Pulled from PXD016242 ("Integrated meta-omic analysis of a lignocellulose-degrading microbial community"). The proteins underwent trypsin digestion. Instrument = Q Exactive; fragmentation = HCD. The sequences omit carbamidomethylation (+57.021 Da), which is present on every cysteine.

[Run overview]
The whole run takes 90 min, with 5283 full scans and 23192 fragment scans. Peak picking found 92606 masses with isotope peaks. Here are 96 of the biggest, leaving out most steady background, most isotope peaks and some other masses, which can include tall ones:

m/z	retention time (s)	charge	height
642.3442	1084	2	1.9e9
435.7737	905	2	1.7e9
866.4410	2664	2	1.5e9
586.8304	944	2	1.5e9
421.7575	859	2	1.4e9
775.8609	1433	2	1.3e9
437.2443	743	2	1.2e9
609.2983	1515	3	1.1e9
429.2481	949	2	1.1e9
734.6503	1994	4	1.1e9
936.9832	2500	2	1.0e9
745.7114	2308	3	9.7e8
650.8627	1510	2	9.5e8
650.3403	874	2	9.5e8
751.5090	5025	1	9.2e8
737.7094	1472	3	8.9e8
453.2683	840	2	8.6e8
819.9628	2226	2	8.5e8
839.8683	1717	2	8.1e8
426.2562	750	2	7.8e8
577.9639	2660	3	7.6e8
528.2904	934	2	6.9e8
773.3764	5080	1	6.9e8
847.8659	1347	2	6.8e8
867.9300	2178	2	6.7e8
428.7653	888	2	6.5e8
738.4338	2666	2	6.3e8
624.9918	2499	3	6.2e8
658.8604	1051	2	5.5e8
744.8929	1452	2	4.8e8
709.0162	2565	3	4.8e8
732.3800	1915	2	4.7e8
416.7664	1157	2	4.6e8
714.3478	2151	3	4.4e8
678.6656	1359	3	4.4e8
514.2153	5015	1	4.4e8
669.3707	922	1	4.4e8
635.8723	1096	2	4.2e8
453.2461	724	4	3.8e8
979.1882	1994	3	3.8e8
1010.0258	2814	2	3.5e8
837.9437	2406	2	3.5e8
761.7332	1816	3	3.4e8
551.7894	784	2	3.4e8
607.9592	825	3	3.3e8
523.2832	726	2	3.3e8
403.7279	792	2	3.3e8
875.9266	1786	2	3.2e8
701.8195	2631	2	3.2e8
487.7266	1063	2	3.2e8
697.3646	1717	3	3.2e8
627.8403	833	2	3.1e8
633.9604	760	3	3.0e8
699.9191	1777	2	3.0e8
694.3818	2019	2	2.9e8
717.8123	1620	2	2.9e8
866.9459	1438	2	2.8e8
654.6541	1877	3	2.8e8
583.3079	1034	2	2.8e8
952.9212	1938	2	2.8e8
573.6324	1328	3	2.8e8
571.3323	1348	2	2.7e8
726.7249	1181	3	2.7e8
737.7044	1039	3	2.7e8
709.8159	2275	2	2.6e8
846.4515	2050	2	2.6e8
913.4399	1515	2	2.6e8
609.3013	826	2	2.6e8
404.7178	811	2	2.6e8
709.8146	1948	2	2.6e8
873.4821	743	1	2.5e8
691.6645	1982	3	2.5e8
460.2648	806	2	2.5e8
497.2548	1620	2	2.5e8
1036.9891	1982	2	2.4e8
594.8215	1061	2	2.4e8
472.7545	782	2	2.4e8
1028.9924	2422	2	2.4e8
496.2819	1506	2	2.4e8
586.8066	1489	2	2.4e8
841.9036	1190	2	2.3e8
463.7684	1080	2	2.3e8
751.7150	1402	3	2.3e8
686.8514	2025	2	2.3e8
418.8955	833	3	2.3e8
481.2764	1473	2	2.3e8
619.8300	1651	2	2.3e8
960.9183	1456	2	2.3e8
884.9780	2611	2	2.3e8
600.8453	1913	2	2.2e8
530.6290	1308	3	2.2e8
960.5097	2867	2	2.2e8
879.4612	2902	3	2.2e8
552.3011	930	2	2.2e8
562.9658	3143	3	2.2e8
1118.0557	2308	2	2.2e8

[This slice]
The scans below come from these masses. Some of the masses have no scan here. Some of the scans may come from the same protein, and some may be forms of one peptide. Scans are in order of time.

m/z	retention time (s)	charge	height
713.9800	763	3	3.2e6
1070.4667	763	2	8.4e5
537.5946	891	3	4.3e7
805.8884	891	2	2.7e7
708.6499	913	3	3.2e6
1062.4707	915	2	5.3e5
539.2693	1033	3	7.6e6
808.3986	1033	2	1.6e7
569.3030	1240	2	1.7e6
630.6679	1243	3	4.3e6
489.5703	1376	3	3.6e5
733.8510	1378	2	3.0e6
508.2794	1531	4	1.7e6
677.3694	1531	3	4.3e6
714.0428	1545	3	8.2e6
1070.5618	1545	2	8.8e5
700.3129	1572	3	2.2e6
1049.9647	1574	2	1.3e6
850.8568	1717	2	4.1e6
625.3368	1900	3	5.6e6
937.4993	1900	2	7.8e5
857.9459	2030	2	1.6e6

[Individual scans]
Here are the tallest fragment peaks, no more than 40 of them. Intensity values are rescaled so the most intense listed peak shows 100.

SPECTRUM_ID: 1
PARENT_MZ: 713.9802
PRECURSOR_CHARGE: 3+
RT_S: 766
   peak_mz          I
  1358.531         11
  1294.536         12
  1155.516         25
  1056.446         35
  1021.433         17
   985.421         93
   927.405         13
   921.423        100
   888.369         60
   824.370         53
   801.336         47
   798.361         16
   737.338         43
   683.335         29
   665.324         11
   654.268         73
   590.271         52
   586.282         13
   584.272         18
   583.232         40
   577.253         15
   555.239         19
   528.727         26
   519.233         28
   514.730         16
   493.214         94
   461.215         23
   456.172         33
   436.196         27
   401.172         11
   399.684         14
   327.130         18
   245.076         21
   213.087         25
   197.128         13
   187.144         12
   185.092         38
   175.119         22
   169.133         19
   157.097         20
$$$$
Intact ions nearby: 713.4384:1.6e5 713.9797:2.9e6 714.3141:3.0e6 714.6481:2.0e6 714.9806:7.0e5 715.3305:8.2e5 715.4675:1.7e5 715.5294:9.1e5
Best match: VPDNEKVDEEPSFAM[+15.9949]CTR, probability 99%
What each peak is: [(921.423, "y8-64"), (493.214, "y8^2"), (985.421, "y8"), (654.268, "y5"), (888.369, "y7"), (824.370, "y7-64"), (590.271, "y5-64"), (801.336, "y6"), (737.338, "y6-64"), (583.232, "y4"), (185.092, "PS internal"), (456.172, "PDNE internal"), (683.335, "b6"), (519.233, "y4-64"), (436.196, "y3"), (1155.516, "b10"), (213.087, "PD internal"), (461.215, "y8-64^2"), (175.119, "y1"), (245.076, "DE internal"), (157.097, "PS-28 internal"), (555.239, "b5"), (169.133, "a2"), (327.130, "PDN internal"), (197.128, "b2"), (1294.536, "y11-64"), (665.324, "b6-18"), (1358.531, "y11"), (401.172, "y6^2")]

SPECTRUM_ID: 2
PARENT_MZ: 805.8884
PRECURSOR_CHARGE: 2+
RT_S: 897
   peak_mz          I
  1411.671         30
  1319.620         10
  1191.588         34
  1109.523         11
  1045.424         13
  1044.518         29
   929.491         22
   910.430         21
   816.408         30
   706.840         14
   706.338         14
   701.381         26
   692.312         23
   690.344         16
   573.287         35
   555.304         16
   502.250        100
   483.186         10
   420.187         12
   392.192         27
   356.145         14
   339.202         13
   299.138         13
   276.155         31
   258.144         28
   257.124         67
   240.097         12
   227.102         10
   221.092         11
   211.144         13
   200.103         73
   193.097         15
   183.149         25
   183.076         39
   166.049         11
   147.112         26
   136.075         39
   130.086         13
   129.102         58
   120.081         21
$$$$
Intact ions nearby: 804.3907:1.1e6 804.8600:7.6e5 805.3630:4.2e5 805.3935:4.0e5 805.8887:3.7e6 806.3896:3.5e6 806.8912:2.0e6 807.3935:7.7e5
Best match: KVPLQGFCVM[+15.9949]CQK, probability 90%
What each peak is: [(129.102, "y1-18"), (258.144, "y2-17"), (147.112, "y1"), (692.312, "y11^2"), (120.081, "immonium F"), (130.086, "y1-17"), (1045.424, "y8"), (211.144, "b2-17"), (1319.620, "b11-17")]

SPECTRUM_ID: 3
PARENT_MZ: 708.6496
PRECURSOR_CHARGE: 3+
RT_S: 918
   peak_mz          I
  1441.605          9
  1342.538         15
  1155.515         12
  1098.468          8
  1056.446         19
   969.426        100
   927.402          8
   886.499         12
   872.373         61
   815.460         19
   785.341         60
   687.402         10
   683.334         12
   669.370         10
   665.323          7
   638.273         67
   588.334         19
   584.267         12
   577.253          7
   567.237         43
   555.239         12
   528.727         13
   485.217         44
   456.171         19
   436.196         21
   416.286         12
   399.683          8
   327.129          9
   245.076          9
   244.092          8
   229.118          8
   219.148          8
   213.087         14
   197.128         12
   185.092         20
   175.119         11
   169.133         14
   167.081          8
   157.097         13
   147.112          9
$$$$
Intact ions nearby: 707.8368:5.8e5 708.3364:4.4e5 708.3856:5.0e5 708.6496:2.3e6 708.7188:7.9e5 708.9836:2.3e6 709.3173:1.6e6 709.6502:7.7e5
Against scan 1, this peptide measures about 15.99 Da lighter. The peaks in common include that scan's b2, b5, b6, b10, y1 and y3. Moved by the same mass: scan 1's y4 to 567.237, y5 to 638.273, y6 to 785.341, y7 to 872.373, y8 to 969.426.
Best match: VPDNEKVDEEPSFAMCTR, probability 99%
What each peak is: [(969.426, "y8"), (638.273, "y5"), (872.373, "y7"), (785.341, "y6"), (485.217, "y8^2"), (567.237, "y4"), (436.196, "y3"), (185.092, "PS internal"), (456.171, "PDNE internal"), (1342.538, "y11"), (213.087, "PD internal"), (169.133, "a2"), (157.097, "PS-28 internal"), (555.239, "b5"), (584.267, "PDNEK internal"), (197.128, "b2"), (683.334, "b6"), (1155.515, "b10"), (175.119, "y1"), (1441.605, "y12"), (245.076, "DE internal"), (327.129, "PDN internal"), (167.081, "PS-18 internal"), (1098.468, "y9"), (244.092, "NE internal"), (665.323, "b6-18")]

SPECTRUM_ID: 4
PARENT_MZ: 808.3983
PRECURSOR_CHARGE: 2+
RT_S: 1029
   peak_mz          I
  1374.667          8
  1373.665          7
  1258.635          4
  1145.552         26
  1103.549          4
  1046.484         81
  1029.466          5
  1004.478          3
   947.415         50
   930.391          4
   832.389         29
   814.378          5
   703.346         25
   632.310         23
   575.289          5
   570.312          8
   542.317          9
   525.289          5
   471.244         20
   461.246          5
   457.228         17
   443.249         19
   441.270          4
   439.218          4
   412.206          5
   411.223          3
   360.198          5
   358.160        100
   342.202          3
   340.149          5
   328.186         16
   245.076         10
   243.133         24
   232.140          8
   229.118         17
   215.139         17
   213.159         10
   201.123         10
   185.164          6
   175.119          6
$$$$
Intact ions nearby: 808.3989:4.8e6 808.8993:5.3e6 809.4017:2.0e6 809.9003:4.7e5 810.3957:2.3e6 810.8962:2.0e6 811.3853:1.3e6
Best match: LEDLVVDEAGNTQGR, probability 99%
What each peak is: [(358.160, "b3"), (1046.484, "y10"), (947.415, "y9"), (832.389, "y8"), (1145.552, "y11"), (703.346, "y7"), (243.133, "b2"), (632.310, "y6"), (471.244, "b4"), (443.249, "a4"), (457.228, "EDLV internal"), (215.139, "a2"), (229.118, "DL internal"), (328.186, "DLV internal"), (201.123, "DL-28 internal"), (213.159, "LV internal"), (245.076, "ED internal"), (542.317, "a5"), (232.140, "y2"), (1374.667, "y13+i"), (570.312, "b5"), (1373.665, "y13"), (185.164, "LV-28 internal"), (175.119, "y1"), (461.246, "y4"), (340.149, "b3-18"), (360.198, "y3"), (1029.466, "y10-17"), (814.378, "y8-18"), (575.289, "y5"), (1258.635, "y12"), (930.391, "y9-17")]

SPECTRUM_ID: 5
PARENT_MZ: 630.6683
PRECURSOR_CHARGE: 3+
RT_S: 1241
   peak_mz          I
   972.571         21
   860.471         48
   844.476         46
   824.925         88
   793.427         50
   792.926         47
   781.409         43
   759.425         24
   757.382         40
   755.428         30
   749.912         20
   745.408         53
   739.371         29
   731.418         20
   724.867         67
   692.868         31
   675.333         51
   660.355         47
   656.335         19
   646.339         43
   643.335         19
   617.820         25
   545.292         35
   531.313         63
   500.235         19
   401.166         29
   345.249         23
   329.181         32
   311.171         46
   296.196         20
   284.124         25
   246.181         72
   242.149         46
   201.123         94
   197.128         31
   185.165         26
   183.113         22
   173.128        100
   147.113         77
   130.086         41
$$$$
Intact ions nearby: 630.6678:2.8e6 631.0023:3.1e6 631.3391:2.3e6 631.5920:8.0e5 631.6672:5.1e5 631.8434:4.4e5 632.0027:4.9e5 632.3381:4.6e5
Best match: GALSLVDM[+15.9949]DKVVDGEVVK, probability 99%
What each peak is: [(173.128, "y3^2"), (201.123, "LS internal"), (824.925, "y15^2"), (147.113, "y1"), (246.181, "y2"), (724.867, "y13^2"), (531.313, "y5"), (745.408, "y7"), (675.333, "y12^2"), (793.427, "y15-64^2+i"), (792.926, "y15-64^2"), (242.149, "b3"), (311.171, "b4-18"), (844.476, "y8"), (781.409, "y14^2"), (646.339, "y6"), (130.086, "y1-17"), (329.181, "b4"), (692.868, "y13-64^2"), (401.166, "VDGE internal"), (617.820, "y11^2"), (345.249, "y3"), (183.113, "LS-18 internal"), (972.571, "y9"), (643.335, "y12-64^2")]

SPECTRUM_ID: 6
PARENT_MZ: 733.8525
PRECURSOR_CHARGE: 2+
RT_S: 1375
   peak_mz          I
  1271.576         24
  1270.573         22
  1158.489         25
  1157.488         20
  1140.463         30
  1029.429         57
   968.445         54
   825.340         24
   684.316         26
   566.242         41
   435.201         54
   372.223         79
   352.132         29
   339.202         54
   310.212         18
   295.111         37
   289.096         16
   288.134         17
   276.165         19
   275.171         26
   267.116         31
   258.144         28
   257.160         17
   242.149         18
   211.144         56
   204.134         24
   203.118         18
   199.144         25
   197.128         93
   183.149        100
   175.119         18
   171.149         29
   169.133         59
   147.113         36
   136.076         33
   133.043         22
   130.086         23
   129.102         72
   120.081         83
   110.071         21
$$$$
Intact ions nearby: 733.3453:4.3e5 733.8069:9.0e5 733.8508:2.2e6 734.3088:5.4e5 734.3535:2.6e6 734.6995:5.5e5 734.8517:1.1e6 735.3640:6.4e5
Best match: VPLQGFCVMCQK, probability 99%
What each peak is: [(183.149, "PL-28 internal"), (197.128, "b2"), (120.081, "immonium F"), (129.102, "y1-18"), (169.133, "a2"), (1029.429, "y8"), (211.144, "PL internal"), (435.201, "y3"), (339.202, "PLQ internal"), (566.242, "y4"), (147.113, "y1"), (1140.463, "y9-17"), (258.144, "y2-17"), (684.316, "y11^2"), (275.171, "y2"), (1158.489, "y9+i"), (825.340, "y6"), (1271.576, "y10+i"), (130.086, "y1-17"), (1270.573, "y10"), (133.043, "immonium C(cam)"), (1157.488, "y9"), (242.149, "LQ internal"), (310.212, "b3"), (257.160, "y2-18"), (289.096, "CQ internal")]

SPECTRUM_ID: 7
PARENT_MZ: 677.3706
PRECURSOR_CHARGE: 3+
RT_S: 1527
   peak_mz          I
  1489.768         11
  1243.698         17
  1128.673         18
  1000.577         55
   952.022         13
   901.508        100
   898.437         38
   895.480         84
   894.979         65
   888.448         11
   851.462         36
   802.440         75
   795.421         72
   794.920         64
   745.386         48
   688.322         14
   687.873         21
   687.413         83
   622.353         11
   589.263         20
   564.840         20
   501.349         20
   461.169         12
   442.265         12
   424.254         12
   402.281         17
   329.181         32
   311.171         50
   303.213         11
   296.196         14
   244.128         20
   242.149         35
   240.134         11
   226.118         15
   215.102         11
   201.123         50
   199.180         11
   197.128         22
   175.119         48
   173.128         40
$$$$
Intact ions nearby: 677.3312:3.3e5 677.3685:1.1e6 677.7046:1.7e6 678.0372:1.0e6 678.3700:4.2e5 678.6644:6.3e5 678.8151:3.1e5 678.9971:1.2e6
Relative to scan 5, this peptide measures about 140.11 Da heavier. The peaks in common include that scan's b3 and b4. Moved by the same mass, divided by the ion's charge: that scan's y11^2 to 687.873 (y12^2 here), y12^2 to 745.386 (y13^2 here), y13^2 to 794.920 (y14^2 here), y14^2 to 851.462 (y15^2 here), y15^2 to 894.979 (y16^2 here).
Best match: GALSLVDMDKVVDGEVVKR, probability 99%
What each peak is: [(901.508, "y8"), (895.480, "y16^2+i"), (687.413, "y6"), (802.440, "y7"), (795.421, "y14^2+i"), (894.979, "y16^2"), (794.920, "y14^2"), (1000.577, "y9"), (311.171, "b4-18"), (201.123, "LS internal"), (745.386, "y13^2"), (175.119, "y1"), (173.128, "LS-28 internal"), (851.462, "y15^2"), (242.149, "b3"), (329.181, "b4"), (687.873, "y12^2"), (501.349, "y4"), (244.128, "DK internal"), (564.840, "y10^2"), (1128.673, "y10"), (1243.698, "y11"), (402.281, "y3"), (424.254, "b5-18"), (461.169, "VDMD internal"), (442.265, "b5"), (1489.768, "y13"), (215.102, "VD internal"), (303.213, "y2"), (622.353, "y11^2")]

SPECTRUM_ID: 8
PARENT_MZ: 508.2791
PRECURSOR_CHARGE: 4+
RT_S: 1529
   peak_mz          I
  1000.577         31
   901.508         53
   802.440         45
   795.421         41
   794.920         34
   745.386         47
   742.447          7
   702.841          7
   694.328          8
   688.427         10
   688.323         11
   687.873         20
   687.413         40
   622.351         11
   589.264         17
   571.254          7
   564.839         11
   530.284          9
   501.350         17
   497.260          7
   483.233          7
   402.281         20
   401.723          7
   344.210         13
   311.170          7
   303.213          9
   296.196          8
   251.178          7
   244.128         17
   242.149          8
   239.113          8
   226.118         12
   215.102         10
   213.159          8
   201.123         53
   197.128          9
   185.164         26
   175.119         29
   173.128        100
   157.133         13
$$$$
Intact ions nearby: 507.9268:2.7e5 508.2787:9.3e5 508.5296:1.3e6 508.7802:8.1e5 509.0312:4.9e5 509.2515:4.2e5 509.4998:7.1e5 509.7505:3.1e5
The same neutral mass as scan 7, at another charge and at about the same time. Shared peaks include that scan's y7, y8, y9, y10^2, y11^2, y12^2, y13^2 and y14^2.
Best match: GALSLVDMDKVVDGEVVKR, probability 99%
What each peak is: [(173.128, "LS-28 internal"), (201.123, "LS internal"), (901.508, "y8"), (745.386, "y13^2"), (802.440, "y7"), (795.421, "y14^2+i"), (687.413, "y6"), (794.920, "y14^2"), (1000.577, "y9"), (175.119, "y1"), (185.164, "LV-28 internal"), (687.873, "y12^2"), (402.281, "y3"), (501.350, "y4"), (244.128, "DK internal"), (344.210, "y6^2"), (564.839, "y10^2"), (622.351, "y11^2"), (215.102, "VD internal"), (530.284, "y14^3"), (303.213, "y2"), (242.149, "b3"), (213.159, "LV internal"), (497.260, "y13^3"), (311.170, "b4-18"), (251.178, "y4^2"), (401.723, "y7^2")]

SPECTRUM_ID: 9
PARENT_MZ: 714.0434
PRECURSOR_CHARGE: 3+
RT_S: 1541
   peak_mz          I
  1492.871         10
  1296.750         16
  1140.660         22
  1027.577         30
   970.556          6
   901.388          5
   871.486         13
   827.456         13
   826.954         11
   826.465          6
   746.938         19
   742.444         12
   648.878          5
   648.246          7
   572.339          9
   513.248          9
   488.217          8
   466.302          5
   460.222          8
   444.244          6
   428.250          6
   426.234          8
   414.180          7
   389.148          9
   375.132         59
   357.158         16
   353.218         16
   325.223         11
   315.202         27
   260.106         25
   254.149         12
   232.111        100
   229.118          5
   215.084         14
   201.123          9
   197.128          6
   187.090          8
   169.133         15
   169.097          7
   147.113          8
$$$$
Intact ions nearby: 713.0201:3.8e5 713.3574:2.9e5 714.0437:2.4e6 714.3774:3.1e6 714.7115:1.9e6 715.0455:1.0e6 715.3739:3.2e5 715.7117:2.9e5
Best match: CVDICPVGVIGVEGIKEPAK, probability 99%
What each peak is: [(232.111, "a2"), (375.132, "b3"), (1027.577, "y10"), (315.202, "y3"), (260.106, "b2"), (1140.660, "y11"), (746.938, "y15^2"), (1296.750, "y13"), (353.218, "PVGV internal"), (357.158, "CPV internal"), (169.133, "PV-28 internal"), (827.456, "y16^2+i"), (871.486, "y8"), (254.149, "PVG internal"), (742.444, "y7"), (826.954, "y16^2"), (1492.871, "y15"), (389.148, "DIC internal"), (201.123, "y2-17"), (572.339, "y5"), (488.217, "b4"), (460.222, "a4"), (426.234, "y4-18"), (147.113, "y1"), (169.097, "PA internal"), (648.246, "b5"), (414.180, "CPVG internal"), (197.128, "PV internal"), (444.244, "y4"), (428.250, "EGIK internal"), (970.556, "y9"), (901.388, "b8"), (466.302, "PVGVI internal"), (648.878, "y13^2"), (229.118, "DI internal")]

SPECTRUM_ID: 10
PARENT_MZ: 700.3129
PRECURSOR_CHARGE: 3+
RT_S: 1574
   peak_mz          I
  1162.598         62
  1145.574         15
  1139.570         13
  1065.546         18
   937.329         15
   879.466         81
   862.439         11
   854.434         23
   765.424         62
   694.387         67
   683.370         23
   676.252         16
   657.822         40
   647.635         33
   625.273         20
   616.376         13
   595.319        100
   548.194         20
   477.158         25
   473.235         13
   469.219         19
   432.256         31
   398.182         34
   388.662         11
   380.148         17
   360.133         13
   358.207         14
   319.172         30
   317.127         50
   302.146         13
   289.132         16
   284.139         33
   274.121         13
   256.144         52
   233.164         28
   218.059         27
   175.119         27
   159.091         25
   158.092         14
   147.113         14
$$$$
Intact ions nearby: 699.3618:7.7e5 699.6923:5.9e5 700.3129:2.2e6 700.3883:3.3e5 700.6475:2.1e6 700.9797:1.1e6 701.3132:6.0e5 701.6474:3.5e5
Best match: CGVCAQTCPWNAVYISGR, probability 99%
What each peak is: [(595.319, "y5"), (879.466, "y8"), (694.387, "y6"), (765.424, "y7"), (1162.598, "y10"), (256.144, "PW-28 internal"), (317.127, "b3"), (398.182, "PWN internal"), (284.139, "PW internal"), (432.256, "y4"), (319.172, "y3"), (175.119, "y1"), (218.059, "b2"), (477.158, "b4"), (159.091, "immonium W"), (548.194, "b5"), (469.219, "PWNA internal"), (1065.546, "y9"), (676.252, "b6"), (289.132, "a3"), (937.329, "b8"), (1145.574, "y10-17"), (158.092, "y1-17"), (360.133, "CAQ internal"), (302.146, "y3-17"), (862.439, "y8-17")]

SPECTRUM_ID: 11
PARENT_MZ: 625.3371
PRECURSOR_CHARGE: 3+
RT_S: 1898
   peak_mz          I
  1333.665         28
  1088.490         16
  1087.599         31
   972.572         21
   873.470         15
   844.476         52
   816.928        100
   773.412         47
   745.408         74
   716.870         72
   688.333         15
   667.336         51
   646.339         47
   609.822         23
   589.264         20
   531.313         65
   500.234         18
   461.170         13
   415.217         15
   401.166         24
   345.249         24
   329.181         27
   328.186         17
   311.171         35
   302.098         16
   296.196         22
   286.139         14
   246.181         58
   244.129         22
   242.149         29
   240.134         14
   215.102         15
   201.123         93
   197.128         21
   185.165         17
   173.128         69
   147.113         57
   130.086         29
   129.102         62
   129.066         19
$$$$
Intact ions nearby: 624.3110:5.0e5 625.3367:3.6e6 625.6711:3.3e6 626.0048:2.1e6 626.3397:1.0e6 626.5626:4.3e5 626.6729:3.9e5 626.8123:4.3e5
Against scan 5, this peptide measures about 15.99 Da lighter. Shared peaks include that scan's y2, y3, y3^2, y5, y6, y7, y8 and y9. Shifted by that mass, divided by the ion's charge: that scan's y11^2 to 609.822, y12^2 to 667.336, y13^2 to 716.870, y14^2 to 773.412, y15^2 to 816.928.
Best match: GALSLVDMDKVVDGEVVK, probability 99%
What each peak is: [(816.928, "y15^2"), (201.123, "LS internal"), (745.408, "y7"), (716.870, "y13^2"), (173.128, "y3^2"), (531.313, "y5"), (129.102, "y1-18"), (246.181, "y2"), (147.113, "y1"), (844.476, "y8"), (667.336, "y12^2"), (646.339, "y6"), (773.412, "y14^2"), (311.171, "b4-18"), (1087.599, "y10"), (130.086, "y1-17"), (242.149, "b3"), (1333.665, "y12"), (329.181, "b4"), (401.166, "VDGE internal"), (345.249, "y3"), (609.822, "y11^2"), (244.129, "DK internal"), (972.572, "y9"), (129.066, "b2"), (328.186, "LVD internal"), (302.098, "DGE internal"), (215.102, "VD internal"), (415.217, "SLVD internal"), (873.470, "y16^2"), (286.139, "GEV internal"), (461.170, "VDMD internal")]

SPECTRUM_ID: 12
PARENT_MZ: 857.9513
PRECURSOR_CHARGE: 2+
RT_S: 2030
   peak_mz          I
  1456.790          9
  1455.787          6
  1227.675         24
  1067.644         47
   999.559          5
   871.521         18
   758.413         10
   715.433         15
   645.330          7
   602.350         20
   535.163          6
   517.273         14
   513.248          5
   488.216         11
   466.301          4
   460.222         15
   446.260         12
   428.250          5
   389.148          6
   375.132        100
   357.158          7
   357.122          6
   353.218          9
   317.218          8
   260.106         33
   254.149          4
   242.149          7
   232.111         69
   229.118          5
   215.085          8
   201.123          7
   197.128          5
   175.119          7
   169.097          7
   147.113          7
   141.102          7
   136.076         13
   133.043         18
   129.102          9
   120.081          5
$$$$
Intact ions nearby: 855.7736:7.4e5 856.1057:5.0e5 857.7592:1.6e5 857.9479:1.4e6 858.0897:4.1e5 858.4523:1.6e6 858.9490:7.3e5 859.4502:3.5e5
Against scan 9, the neutral mass is about 425.22 Da lighter. Shared peaks include that scan's b2, b3, b4 and y1. Moved by the same mass: that scan's y7 to 317.218 (y3 here), y8 to 446.260 (y4 here), y10 to 602.350 (y6 here), y11 to 715.433 (y7 here), y13 to 871.521 (y9 here).
Best match: CVDICPVGVIGVEGIK, probability 99%
What each peak is: [(375.132, "b3"), (232.111, "a2"), (1067.644, "y11"), (260.106, "b2"), (1227.675, "y12"), (602.350, "y6"), (133.043, "a1"), (871.521, "y9"), (460.222, "a4"), (715.433, "y7"), (446.260, "y4"), (488.216, "b4"), (1456.790, "y14+i"), (353.218, "PVGV internal"), (129.102, "y1-18"), (317.218, "y3"), (201.123, "DI-28 internal"), (147.113, "y1"), (357.158, "CPV internal"), (1455.787, "y14"), (357.122, "b3-18"), (389.148, "DIC internal"), (229.118, "DI internal"), (428.250, "y4-18"), (197.128, "PV internal"), (254.149, "PVG internal"), (466.301, "PVGVI internal")]
Likely co-fragmented peptide: IQQENPEEAAYAEVQLIQPASSR/3 at m/z 857.76, with y1 175.119, b2 242.149, y5 517.273, y6 645.330, y7 758.413, y9 999.559

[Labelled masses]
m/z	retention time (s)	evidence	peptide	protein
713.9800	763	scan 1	VPDNEKVDEEPSFAM[+15.9949]CTR	mvhB
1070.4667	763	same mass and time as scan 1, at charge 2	VPDNEKVDEEPSFAM[+15.9949]CTR	mvhB
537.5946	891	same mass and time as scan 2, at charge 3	KVPLQGFCVM[+15.9949]CQK	mvhB
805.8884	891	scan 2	KVPLQGFCVM[+15.9949]CQK	mvhB
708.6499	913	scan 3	VPDNEKVDEEPSFAMCTR	mvhB
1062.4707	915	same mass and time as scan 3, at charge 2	VPDNEKVDEEPSFAMCTR	mvhB
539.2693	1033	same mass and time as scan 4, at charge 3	LEDLVVDEAGNTQGR	mvhB
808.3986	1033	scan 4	LEDLVVDEAGNTQGR	mvhB
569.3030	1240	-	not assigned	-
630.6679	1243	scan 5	GALSLVDM[+15.9949]DKVVDGEVVK	mvhB
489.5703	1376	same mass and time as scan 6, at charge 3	VPLQGFCVMCQK	mvhB
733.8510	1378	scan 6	VPLQGFCVMCQK	mvhB
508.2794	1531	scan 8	GALSLVDMDKVVDGEVVKR	mvhB
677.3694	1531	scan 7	GALSLVDMDKVVDGEVVKR	mvhB
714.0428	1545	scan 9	CVDICPVGVIGVEGIKEPAK	mvhB
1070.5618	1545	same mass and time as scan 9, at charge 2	CVDICPVGVIGVEGIKEPAK	mvhB
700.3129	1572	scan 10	CGVCAQTCPWNAVYISGR	mvhB
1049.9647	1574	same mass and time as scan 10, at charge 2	CGVCAQTCPWNAVYISGR	mvhB
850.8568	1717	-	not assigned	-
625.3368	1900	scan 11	GALSLVDMDKVVDGEVVK	mvhB
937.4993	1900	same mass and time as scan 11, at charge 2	GALSLVDMDKVVDGEVVK	mvhB
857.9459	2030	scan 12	CVDICPVGVIGVEGIK	mvhB

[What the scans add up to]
- Scans 1, 2, 3, 4, 5, 6, 7, 8, 9, 10, 11 and 12: 9 peptides of Polyferredoxin protein MvhB (mvhB, Q50784, Methanothermobacter thermautotrophicus). These scans cover residues 54-68, 100-132, 180-197, 310-327 and 338-356 of its 412 residues.